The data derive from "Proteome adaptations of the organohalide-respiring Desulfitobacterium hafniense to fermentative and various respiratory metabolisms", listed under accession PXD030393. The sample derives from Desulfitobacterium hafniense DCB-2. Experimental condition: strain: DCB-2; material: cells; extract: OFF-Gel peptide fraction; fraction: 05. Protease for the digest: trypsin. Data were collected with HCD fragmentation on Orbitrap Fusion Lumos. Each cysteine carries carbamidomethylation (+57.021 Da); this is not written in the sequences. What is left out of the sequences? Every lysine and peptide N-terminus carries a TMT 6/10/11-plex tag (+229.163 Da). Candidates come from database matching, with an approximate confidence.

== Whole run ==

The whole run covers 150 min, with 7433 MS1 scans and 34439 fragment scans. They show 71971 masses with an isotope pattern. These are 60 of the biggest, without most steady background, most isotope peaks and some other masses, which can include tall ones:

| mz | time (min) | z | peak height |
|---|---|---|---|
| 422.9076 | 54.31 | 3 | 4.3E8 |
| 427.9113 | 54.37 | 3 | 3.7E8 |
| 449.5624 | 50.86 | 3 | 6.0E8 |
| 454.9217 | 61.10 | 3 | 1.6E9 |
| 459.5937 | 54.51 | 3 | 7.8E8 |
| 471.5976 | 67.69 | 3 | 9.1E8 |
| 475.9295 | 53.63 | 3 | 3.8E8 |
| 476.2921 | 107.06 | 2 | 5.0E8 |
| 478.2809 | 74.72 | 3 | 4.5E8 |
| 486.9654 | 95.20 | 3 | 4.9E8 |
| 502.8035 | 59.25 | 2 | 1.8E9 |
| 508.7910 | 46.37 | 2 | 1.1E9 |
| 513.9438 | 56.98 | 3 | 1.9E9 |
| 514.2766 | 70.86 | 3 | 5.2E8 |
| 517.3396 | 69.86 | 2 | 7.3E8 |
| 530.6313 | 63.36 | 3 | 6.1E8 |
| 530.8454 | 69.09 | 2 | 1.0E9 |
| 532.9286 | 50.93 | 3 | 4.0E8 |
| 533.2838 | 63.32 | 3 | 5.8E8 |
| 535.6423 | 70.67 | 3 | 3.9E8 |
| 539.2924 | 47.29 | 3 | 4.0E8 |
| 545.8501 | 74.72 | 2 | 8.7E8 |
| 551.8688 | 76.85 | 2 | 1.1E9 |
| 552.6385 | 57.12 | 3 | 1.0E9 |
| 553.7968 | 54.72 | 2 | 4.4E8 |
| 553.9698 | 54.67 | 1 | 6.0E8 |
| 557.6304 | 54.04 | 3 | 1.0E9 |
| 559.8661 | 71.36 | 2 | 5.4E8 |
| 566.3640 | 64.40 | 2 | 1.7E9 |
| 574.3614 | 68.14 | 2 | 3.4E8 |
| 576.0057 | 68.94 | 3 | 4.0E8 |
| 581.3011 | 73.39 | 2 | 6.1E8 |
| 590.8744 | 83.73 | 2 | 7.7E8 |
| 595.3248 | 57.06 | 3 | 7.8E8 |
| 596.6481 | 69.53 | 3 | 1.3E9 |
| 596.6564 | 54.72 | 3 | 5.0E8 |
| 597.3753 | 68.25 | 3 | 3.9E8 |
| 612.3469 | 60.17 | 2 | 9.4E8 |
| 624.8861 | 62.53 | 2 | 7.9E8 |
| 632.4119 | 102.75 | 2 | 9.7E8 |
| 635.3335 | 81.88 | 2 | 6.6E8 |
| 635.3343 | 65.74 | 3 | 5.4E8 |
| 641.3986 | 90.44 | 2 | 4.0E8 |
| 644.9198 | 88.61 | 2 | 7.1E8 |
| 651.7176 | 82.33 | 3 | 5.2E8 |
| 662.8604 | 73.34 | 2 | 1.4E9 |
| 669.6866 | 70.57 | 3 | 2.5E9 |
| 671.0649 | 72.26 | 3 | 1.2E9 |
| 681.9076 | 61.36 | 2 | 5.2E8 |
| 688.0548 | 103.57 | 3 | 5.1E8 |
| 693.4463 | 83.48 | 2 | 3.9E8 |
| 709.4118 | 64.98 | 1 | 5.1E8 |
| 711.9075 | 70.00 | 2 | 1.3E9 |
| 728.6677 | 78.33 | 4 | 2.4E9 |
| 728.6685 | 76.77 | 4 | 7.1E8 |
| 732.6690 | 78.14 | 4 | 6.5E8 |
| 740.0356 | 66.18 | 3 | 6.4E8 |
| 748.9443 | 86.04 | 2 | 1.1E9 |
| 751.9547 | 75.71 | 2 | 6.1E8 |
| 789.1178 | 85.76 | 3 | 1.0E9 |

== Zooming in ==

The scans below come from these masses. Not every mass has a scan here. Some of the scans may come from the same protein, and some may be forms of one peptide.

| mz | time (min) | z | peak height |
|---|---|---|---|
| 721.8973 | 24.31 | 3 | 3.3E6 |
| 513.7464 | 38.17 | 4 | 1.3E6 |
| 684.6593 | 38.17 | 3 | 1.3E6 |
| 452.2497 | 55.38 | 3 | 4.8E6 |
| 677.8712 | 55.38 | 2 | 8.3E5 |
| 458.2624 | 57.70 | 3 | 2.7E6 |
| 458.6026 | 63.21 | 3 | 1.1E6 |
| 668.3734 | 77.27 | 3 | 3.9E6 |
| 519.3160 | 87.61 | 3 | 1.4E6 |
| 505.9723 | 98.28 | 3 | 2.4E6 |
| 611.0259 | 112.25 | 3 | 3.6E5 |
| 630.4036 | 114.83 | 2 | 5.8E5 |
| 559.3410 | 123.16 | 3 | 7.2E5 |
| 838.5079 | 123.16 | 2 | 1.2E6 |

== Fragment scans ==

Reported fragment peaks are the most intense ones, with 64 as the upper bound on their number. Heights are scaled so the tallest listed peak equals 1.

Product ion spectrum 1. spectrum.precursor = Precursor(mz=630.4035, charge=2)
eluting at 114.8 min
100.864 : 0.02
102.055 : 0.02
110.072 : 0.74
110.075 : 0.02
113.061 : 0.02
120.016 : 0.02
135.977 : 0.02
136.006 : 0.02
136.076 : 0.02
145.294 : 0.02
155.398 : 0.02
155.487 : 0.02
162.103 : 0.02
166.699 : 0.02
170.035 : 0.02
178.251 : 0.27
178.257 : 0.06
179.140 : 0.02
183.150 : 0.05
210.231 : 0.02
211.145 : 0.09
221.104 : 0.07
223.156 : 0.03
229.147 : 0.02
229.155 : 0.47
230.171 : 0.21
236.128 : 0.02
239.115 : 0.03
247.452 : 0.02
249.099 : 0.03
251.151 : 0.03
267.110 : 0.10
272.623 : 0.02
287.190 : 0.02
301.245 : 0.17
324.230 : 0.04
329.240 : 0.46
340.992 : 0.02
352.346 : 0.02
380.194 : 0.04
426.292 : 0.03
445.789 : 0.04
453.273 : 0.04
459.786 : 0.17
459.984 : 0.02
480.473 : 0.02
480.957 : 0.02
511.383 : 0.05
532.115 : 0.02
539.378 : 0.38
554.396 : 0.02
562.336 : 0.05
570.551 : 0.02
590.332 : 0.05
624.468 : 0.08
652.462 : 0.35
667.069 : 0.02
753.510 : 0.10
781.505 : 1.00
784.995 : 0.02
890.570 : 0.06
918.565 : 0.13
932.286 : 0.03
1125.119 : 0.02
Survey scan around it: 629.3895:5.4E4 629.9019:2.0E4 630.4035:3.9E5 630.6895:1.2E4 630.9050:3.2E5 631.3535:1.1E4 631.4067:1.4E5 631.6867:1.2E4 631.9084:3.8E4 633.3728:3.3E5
Top hit: VPLIEHLPL
Confidence in the match: high
Interpreted peaks:
229.155: y2
329.240: b1
426.292: b2
539.378: b3
652.462: b4
781.505: b5
918.565: b6
459.786: b6++
211.145: y2-H2O
324.230: y3-H2O
590.332: y5-H2O
301.245: a1
511.383: a3
624.468: a4
753.510: a5
890.570: a6
223.156: int HL-CO
239.115: int EH-CO
249.099: int EH-H2O
251.151: int HL
267.110: int EH
380.194: int IEH
453.273: int PLIE
102.055: imm E
110.072: imm H
230.171: tag ion

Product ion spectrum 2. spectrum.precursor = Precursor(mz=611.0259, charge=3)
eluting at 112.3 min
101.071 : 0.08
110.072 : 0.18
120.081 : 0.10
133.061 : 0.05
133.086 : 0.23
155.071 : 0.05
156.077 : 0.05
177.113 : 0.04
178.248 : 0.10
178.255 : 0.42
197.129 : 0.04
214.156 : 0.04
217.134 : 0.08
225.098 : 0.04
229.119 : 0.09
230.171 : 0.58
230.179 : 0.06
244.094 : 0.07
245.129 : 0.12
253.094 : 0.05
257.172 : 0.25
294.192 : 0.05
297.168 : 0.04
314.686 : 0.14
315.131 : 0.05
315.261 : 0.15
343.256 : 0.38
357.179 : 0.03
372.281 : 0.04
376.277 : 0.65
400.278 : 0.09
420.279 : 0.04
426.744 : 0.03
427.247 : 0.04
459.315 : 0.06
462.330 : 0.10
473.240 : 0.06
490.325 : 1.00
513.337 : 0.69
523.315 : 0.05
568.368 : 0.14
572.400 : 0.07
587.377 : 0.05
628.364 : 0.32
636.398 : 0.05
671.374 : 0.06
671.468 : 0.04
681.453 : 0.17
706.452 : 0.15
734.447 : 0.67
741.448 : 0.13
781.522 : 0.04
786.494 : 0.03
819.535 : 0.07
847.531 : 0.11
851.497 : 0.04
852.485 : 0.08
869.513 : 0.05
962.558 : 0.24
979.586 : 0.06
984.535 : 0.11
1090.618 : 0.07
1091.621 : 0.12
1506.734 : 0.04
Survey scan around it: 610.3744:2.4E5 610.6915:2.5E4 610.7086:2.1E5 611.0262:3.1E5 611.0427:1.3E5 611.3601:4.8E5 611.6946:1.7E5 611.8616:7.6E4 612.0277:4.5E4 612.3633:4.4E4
Top hit: LFPFIDQIDHK
Confidence in the match: high
Interpreted peaks:
376.277: y1
513.337: y2
257.172: y2++
628.364: y3
314.686: y3++
741.448: y4
869.513: y5
984.535: y6
671.374: y9++
343.256: b1
490.325: b2
587.377: b3
734.447: b4
847.531: b5
962.558: b6
1090.618: b7
851.497: y5-H2O
852.485: y5-NH3
426.744: y5-NH3++
315.261: a1
462.330: a2
706.452: a4
819.535: a5
217.134: int FP-CO
225.098: int DH-CO
229.119: int ID
244.094: int DQ
245.129: int FP
253.094: int DH
357.179: int IDQ
473.240: int PFID
101.071: imm Q
110.072: imm H
120.081: imm F
230.171: tag ion

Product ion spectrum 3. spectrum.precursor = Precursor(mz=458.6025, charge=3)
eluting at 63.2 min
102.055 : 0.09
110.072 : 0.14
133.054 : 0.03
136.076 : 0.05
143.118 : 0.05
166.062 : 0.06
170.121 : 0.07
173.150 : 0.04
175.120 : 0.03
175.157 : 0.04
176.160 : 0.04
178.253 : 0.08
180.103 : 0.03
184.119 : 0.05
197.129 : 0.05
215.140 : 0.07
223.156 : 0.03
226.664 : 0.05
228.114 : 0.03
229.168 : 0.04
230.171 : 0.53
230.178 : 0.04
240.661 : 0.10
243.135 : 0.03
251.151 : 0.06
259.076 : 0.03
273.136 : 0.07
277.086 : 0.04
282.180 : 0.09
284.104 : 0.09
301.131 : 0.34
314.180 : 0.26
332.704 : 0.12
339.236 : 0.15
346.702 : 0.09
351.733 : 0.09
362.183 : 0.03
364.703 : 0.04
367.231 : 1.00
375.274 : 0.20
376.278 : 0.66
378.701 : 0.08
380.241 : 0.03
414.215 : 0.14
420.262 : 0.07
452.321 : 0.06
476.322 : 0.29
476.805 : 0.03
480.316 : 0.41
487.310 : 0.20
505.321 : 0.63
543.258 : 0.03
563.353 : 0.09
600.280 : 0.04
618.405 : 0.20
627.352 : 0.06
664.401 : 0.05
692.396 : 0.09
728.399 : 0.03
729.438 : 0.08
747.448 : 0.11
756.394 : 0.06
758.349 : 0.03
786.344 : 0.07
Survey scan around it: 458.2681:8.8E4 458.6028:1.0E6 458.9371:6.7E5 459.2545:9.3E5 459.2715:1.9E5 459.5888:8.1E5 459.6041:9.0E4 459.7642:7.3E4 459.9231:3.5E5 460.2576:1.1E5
Top hit: HIM(ox)ELEK
Confidence in the match: high
Interpreted peaks:
376.278: y1
505.321: y2
618.405: y3
747.448: y4
367.231: b1
184.119: b1++
480.316: b2
240.661: b2++
627.352: b3
314.180: b3++
756.394: b4
378.701: b4++
487.310: y2-H2O
729.438: y4-H2O
563.353: b3-CH4SO
692.396: b4-CH4SO
339.236: a1
452.321: a2
728.399: a4
215.140: int EL-CO
243.135: int EL
259.076: int M(ox)E-H2O
277.086: int M(ox)E
102.055: imm E
110.072: imm H
230.171: tag ion

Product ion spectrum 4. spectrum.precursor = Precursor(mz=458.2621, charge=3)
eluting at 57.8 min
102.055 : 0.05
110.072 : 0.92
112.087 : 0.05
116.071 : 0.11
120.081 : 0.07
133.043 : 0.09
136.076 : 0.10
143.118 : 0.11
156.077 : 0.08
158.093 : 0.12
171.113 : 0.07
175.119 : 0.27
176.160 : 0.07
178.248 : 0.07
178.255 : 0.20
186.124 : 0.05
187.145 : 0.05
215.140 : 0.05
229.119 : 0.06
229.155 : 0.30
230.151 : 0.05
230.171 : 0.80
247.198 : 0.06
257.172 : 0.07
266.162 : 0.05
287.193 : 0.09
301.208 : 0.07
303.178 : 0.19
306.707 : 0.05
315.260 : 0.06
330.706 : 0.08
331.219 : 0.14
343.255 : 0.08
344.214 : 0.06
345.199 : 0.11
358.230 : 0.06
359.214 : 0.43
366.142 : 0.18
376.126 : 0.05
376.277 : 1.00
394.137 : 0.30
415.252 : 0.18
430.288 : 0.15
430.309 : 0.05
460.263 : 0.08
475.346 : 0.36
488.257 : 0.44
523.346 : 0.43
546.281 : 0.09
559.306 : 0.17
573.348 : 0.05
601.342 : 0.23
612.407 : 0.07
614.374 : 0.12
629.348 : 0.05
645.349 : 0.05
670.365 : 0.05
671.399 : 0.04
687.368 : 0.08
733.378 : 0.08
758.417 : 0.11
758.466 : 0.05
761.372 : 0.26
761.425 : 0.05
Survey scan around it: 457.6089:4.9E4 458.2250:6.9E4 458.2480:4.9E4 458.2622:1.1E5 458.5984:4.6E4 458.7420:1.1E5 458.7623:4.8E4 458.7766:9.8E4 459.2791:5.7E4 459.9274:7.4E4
Top hit: EEICHVK
Confidence in the match: high
Interpreted peaks:
376.277: y1
475.346: y2
612.407: y3
306.707: y3++
359.214: b1
488.257: b2
601.342: b3
761.372: b4
331.219: a1
460.263: a2
573.348: a3
733.378: a4
102.055: imm E
110.072: imm H
133.043: imm C(cam)
230.171: tag ion

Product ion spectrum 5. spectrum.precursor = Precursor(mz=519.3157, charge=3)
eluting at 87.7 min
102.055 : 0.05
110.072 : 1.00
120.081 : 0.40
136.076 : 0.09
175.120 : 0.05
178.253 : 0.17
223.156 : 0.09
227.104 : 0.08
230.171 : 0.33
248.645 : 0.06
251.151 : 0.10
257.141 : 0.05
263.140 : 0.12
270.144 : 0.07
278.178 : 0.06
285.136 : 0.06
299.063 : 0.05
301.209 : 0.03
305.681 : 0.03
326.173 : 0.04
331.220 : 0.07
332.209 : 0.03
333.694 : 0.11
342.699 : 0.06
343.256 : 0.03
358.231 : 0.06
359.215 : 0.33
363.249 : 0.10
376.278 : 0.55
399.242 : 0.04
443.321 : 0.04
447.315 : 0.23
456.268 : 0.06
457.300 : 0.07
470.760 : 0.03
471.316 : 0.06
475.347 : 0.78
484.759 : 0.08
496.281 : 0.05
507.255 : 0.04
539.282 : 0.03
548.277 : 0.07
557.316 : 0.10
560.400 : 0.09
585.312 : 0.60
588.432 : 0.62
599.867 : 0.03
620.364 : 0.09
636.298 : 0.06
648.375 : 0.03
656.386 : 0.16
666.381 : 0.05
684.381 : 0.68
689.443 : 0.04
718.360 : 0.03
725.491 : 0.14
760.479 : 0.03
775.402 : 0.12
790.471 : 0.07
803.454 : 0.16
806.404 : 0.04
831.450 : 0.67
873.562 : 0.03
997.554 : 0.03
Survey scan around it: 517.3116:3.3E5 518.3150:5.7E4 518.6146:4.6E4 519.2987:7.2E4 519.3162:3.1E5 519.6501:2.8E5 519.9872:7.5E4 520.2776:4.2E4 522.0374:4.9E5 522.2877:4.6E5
Top hit: EPEVFHLVK
Confidence in the match: high
Interpreted peaks:
376.278: y1
475.347: y2
588.432: y3
725.491: y4
363.249: y4++
359.215: b1
456.268: b2
585.312: b3
684.381: b4
831.450: b5
484.759: b6++
331.220: a1
557.316: a3
656.386: a4
803.454: a5
223.156: int HL-CO
227.104: int PE
251.151: int HL
257.141: int FH-CO
285.136: int FH
326.173: int PEV
102.055: imm E
110.072: imm H
120.081: imm F
230.171: tag ion

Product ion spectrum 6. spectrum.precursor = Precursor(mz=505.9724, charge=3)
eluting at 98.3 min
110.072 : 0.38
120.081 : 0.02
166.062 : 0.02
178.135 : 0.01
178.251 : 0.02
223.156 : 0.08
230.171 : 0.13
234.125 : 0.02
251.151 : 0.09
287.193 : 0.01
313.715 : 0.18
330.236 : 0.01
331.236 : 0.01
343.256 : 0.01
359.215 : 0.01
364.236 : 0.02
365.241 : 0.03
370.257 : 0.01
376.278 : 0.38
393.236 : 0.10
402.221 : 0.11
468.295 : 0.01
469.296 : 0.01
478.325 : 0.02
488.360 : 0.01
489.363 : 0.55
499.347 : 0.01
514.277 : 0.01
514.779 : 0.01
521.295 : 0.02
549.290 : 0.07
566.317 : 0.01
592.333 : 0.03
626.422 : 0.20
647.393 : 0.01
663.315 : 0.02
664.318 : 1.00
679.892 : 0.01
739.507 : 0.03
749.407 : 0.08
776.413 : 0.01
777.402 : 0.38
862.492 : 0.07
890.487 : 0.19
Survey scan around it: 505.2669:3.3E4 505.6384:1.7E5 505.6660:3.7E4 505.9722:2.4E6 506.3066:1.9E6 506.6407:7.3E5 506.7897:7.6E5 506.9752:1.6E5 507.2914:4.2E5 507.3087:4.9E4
Top hit: GDFDLLHLK
Confidence in the match: high
Interpreted peaks:
376.278: y1
489.363: y2
626.422: y3
313.715: y3++
739.507: y4
370.257: y4++
287.193: b1
402.221: b2
549.290: b3
664.318: b4
777.402: b5
890.487: b6
514.277: b7++
521.295: a3
749.407: a5
862.492: a6
223.156: int LH-CO
251.151: int LH
364.236: int LLH
110.072: imm H
120.081: imm F
230.171: tag ion
514.779: b7++ 13C

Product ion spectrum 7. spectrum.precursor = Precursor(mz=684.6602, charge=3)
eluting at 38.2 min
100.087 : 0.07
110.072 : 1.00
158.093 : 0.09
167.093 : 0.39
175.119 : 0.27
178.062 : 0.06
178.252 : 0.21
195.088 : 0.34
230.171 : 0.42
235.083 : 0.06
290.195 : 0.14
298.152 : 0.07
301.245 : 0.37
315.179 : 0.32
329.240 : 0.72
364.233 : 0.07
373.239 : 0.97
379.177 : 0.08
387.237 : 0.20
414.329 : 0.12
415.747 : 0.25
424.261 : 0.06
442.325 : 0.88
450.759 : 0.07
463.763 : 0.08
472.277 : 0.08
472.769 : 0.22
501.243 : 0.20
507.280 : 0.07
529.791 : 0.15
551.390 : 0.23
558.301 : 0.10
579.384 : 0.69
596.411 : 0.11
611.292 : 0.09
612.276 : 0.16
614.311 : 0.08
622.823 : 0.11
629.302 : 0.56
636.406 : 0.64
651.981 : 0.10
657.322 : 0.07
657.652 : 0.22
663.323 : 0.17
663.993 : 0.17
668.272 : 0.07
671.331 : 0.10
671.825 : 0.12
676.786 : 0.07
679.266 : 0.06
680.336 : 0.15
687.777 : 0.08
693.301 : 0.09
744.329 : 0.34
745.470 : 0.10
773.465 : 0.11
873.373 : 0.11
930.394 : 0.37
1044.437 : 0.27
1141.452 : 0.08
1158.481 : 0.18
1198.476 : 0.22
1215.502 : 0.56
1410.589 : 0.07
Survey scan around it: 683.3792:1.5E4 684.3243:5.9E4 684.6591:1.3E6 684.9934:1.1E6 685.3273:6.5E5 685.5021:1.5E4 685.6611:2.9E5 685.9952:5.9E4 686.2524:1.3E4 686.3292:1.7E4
Top hit: VIHGHGNNGEDQGEGM(ox)R
Confidence in the match: high
Interpreted peaks:
175.119: y1
379.177: y3
693.301: y6
329.240: b1
442.325: b2
579.384: b3
290.195: b3++
636.406: b4
773.465: b5
387.237: b5++
415.747: b6++
472.769: b7++
529.791: b8++
558.301: b9++
622.823: b10++
680.336: b11++
158.093: y1-NH3
315.179: y3-CH4SO
501.243: y5-CH4SO
629.302: y6-CH4SO
744.329: y7-CH4SO
873.373: y8-CH4SO
930.394: y9-CH4SO
1044.437: y10-CH4SO
1158.481: y11-CH4SO
1215.502: y12-CH4SO
463.763: b7-H2O++
614.311: b10-NH3++
671.331: b11-H2O++
671.825: b11-NH3++
301.245: a1
414.329: a2
551.390: a3
745.470: a5
663.323: parent-CH4SO+++
167.093: int HG-CO
195.088: int HG
110.072: imm H
230.171: tag ion

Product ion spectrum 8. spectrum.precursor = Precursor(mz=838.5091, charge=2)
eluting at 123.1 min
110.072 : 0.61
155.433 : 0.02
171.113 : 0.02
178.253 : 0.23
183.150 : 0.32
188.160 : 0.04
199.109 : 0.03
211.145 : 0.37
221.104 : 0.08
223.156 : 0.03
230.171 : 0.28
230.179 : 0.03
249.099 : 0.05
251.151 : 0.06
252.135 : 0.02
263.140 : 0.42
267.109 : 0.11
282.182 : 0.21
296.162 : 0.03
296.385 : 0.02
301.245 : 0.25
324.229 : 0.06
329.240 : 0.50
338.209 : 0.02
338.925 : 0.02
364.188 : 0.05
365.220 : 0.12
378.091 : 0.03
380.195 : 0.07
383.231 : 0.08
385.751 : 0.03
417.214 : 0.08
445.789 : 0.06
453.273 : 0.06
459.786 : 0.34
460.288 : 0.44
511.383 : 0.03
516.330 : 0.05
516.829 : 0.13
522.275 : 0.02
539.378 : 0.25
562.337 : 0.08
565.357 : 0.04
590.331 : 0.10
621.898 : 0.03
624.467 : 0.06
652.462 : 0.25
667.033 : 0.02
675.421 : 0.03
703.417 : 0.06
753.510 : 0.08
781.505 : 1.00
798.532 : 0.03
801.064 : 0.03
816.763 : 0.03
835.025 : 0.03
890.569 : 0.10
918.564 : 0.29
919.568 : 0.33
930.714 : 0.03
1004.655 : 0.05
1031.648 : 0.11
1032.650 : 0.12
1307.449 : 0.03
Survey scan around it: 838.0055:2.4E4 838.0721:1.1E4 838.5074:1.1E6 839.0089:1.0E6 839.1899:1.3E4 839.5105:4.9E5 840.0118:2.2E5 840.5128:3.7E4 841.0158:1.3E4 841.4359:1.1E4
Compared with scan 1, this peptide measures about 416.21 Da heavier. The peaks in common include that scan's b1, b3, b4, b5, b6 and b6++.
Top hit: VPLIEHLPLATPF
Confidence in the match: high
Interpreted peaks:
263.140: y2
364.188: y3
329.240: b1
539.378: b3
652.462: b4
781.505: b5
918.564: b6
459.786: b6++
1031.648: b7
516.330: b7++
417.214: y4-H2O
301.245: a1
511.383: a3
624.467: a4
753.510: a5
890.569: a6
171.113: int TP-CO
183.150: int PL-CO
199.109: int TP
211.145: int PL
223.156: int HL-CO
249.099: int EH-H2O
251.151: int HL
267.109: int EH
282.182: int PLA
324.229: int PLI
380.195: int IEH
383.231: int PLAT
453.273: int PLIE
590.331: int PLIEH
703.417: int PLIEHL
110.072: imm H
230.171: tag ion
919.568: b6 13C
1032.650: b7 13C

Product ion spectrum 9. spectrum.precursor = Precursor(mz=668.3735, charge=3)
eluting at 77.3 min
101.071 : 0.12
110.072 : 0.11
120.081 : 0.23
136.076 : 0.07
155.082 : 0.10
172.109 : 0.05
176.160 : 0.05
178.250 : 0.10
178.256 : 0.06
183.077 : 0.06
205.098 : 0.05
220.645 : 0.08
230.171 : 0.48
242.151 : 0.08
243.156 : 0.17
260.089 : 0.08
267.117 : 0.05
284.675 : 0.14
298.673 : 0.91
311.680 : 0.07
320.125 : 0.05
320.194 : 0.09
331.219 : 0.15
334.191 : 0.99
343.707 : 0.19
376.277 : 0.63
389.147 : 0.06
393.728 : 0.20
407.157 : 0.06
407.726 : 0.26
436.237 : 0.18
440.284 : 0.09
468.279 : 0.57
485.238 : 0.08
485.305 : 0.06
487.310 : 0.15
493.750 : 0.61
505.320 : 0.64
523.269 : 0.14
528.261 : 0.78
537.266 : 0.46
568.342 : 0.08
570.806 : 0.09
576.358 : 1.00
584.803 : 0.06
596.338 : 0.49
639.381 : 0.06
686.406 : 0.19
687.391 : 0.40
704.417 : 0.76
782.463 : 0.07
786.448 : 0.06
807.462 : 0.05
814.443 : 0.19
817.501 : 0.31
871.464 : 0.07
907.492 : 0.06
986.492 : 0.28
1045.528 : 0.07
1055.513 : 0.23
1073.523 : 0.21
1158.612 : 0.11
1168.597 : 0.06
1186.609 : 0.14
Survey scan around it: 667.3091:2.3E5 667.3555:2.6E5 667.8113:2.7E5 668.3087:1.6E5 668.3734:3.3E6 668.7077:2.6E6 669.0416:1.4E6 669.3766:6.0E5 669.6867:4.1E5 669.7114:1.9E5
Top hit: THQAFGDSLIQAEK
Confidence in the match: high
Interpreted peaks:
376.277: y1
505.320: y2
576.358: y3
704.417: y4
817.501: y5
331.219: b1
468.279: b2
596.338: b3
298.673: b3++
334.191: b4++
814.443: b5
407.726: b5++
871.464: b6
436.237: b6++
986.492: b7
493.750: b7++
1073.523: b8
537.266: b8++
1186.609: b9
487.310: y2-H2O
686.406: y4-H2O
687.391: y4-NH3
343.707: y4-H2O++
485.238: b7-NH3++
1055.513: b8-H2O
528.261: b8-H2O++
1168.597: b9-H2O
584.803: b9-H2O++
440.284: a2
568.342: a3
786.448: a5
1045.528: a8
1158.612: a9
205.098: int FG
242.151: int IQ
260.089: int GDS
320.125: int FGD
407.157: int FGDS
101.071: imm Q
110.072: imm H
120.081: imm F
230.171: tag ion

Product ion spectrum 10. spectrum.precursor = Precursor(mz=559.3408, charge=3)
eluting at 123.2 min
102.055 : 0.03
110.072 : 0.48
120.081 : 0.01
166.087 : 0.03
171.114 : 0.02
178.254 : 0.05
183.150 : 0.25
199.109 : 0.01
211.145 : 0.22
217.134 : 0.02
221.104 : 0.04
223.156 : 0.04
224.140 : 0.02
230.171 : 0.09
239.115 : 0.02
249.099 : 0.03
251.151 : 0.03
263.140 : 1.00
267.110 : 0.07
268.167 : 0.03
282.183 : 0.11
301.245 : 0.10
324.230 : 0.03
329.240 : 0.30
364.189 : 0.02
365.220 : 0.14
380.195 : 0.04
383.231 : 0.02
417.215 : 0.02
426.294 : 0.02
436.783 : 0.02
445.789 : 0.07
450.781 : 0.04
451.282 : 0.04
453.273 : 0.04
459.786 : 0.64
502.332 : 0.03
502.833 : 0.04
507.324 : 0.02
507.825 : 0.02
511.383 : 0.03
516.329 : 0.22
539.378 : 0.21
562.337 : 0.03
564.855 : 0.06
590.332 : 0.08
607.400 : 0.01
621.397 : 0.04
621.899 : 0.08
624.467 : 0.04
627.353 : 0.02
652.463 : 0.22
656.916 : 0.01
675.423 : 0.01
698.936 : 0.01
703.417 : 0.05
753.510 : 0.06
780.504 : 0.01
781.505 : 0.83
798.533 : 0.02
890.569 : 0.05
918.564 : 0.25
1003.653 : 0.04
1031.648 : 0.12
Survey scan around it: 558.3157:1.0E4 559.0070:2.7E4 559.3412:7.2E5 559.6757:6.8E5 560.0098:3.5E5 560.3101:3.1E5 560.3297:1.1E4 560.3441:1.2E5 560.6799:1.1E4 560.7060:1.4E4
The same neutral mass as scan 8, at another charge and at about the same time. Shared peaks include that scan's b4, b5, b6, b6++, b7, b7++, y2 and y3.
Top hit: VPLIEHLPLATPF
Confidence in the match: high
Interpreted peaks:
166.087: y1
263.140: y2
364.189: y3
329.240: b1
426.294: b2
539.378: b3
652.463: b4
781.505: b5
918.564: b6
459.786: b6++
1031.648: b7
516.329: b7++
564.855: b8++
621.397: b9++
656.916: b10++
417.215: y4-H2O
627.353: y6-H2O
450.781: b6-H2O++
507.324: b7-H2O++
301.245: a1
511.383: a3
624.467: a4
753.510: a5
890.569: a6
1003.653: a7
171.114: int TP-CO
183.150: int PL-CO
199.109: int TP
211.145: int PL
223.156: int HL-CO
239.115: int EH-CO
249.099: int EH-H2O
251.151: int HL
267.110: int EH
282.183: int PLA
324.230: int PLI
380.195: int IEH
383.231: int PLAT
453.273: int PLIE
590.332: int PLIEH
703.417: int PLIEHL
102.055: imm E
110.072: imm H
120.081: imm F
230.171: tag ion
451.282: b6-H2O++ 13C
507.825: b7-H2O++ 13C

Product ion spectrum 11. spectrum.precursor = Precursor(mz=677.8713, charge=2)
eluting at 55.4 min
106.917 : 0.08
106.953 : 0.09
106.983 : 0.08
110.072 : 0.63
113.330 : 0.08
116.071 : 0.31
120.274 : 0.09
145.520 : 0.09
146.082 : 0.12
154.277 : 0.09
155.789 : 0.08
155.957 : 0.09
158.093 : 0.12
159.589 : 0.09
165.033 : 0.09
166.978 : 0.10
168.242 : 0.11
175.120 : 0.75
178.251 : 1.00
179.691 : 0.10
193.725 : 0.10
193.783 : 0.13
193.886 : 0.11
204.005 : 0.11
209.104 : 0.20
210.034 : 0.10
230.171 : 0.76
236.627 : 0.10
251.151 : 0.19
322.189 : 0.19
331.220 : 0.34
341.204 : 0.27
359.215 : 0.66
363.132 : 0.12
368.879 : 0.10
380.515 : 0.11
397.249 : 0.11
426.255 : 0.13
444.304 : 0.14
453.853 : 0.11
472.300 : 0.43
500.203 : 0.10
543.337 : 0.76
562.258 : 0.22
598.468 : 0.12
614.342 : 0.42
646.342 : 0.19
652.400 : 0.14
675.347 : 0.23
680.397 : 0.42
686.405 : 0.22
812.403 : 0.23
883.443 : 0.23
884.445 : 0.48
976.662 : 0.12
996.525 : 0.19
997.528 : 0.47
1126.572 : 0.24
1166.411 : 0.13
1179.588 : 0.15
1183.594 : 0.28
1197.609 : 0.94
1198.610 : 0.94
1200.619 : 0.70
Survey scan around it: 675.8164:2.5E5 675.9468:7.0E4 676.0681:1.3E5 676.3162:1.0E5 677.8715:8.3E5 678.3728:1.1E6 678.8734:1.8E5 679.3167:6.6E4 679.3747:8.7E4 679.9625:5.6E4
Top hit: EIAHLGSNER
Confidence in the match: high
Interpreted peaks:
175.120: y1
562.258: y5
675.347: y6
812.403: y7
883.443: y8
996.525: y9
359.215: b1
472.300: b2
543.337: b3
680.397: b4
397.249: b5++
158.093: y1-NH3
331.220: a1
444.304: a2
652.400: a4
322.189: int IAH
110.072: imm H
230.171: tag ion

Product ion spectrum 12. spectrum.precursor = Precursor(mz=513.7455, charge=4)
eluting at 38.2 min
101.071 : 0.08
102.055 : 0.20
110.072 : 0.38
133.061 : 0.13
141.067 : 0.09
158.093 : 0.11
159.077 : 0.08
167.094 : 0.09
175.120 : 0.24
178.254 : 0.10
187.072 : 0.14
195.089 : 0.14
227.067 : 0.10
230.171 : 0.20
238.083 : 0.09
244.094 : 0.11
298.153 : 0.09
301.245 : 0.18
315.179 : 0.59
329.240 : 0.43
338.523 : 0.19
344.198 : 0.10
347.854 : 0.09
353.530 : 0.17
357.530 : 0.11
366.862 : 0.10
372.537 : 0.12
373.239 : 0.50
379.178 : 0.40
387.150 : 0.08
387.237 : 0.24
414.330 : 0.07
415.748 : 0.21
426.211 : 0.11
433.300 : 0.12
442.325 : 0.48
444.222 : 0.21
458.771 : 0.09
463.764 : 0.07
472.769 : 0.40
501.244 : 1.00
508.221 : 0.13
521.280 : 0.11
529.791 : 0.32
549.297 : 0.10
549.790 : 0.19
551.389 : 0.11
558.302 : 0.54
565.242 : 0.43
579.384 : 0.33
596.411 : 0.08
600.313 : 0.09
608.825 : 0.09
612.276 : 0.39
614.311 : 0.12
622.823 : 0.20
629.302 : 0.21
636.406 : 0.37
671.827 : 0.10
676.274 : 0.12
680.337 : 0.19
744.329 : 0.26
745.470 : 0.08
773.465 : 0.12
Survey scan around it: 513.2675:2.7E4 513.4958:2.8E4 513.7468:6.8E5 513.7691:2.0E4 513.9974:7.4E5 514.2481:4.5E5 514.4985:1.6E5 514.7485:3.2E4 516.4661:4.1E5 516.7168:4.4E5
The same neutral mass as scan 7, at another charge and at about the same time. Recurring here: that scan's b6++, b7++, b8++, b9++, b10++, b11++, y1 and y3.
Top hit: VIHGHGNNGEDQGEGM(ox)R
Confidence in the match: high
Interpreted peaks:
175.120: y1
379.178: y3
508.221: y4
565.242: y5
329.240: b1
442.325: b2
579.384: b3
636.406: b4
773.465: b5
387.237: b5++
415.748: b6++
472.769: b7++
529.791: b8++
353.530: b8+++
558.302: b9++
372.537: b9+++
622.823: b10++
680.337: b11++
158.093: y1-NH3
315.179: y3-CH4SO
444.222: y4-CH4SO
501.244: y5-CH4SO
629.302: y6-CH4SO
676.274: y6-NH3
744.329: y7-CH4SO
463.764: b7-H2O++
521.280: b8-NH3++
549.297: b9-H2O++
549.790: b9-NH3++
614.311: b10-NH3++
671.827: b11-NH3++
301.245: a1
414.330: a2
551.389: a3
745.470: a5
159.077: int GE-CO
167.094: int HG-CO
187.072: int GE
195.089: int HG
244.094: int DQ
101.071: imm Q
102.055: imm E
110.072: imm H
230.171: tag ion

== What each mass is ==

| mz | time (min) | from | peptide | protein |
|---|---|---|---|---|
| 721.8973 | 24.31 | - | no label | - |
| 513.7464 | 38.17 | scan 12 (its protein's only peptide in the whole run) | VIHGHGNNGEDQGEGM(ox)R | gatD (rests on one peptide) |
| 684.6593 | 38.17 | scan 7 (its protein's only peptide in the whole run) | VIHGHGNNGEDQGEGM(ox)R | gatD (rests on one peptide) |
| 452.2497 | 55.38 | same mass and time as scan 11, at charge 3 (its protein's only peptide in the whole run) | EIAHLGSNER | PAS modulated sigma54 specific transcriptional regulator, Fis family (B8FPV9) (rests on one peptide) |
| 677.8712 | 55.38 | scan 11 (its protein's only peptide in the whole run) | EIAHLGSNER | PAS modulated sigma54 specific transcriptional regulator, Fis family (B8FPV9) (rests on one peptide) |
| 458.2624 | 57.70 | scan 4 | EEICHVK | sfsA |
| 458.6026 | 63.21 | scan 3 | HIM(ox)ELEK | Transcriptional regulator, LysR family (B8FQI3) |
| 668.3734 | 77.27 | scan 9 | THQAFGDSLIQAEK | sfsA |
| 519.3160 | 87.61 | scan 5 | EPEVFHLVK | Transcriptional regulator, LysR family (B8FQI3) |
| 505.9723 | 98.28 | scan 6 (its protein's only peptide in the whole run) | GDFDLLHLK | protein adenylyltransferase (B8FZW6) (rests on one peptide) |
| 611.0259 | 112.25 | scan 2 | LFPFIDQIDHK | Radical SAM domain protein (B8FTT9) |
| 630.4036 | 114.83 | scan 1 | VPLIEHLPL | Radical SAM domain protein (B8FTT9) |
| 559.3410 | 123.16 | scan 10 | VPLIEHLPLATPF | Radical SAM domain protein (B8FTT9) |
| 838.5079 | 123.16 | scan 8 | VPLIEHLPLATPF | Radical SAM domain protein (B8FTT9) |

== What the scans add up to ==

- Scans 1, 2, 8 and 10: 3 peptides of Radical SAM domain protein (Dhaf_4173, B8FTT9). These scans cover residues 7-19 and 207-217 of its 344 residues.
- Scans 3 and 5: 2 peptides of Transcriptional regulator, LysR family (Dhaf_1831, B8FQI3). These scans cover residues 35-41 and 75-83 of its 298 residues.
- Scans 4 and 9: 2 peptides of Sugar fermentation stimulation protein homolog (sfsA, B8FZM2). These scans cover residues 28-34 and 185-198 of its 228 residues.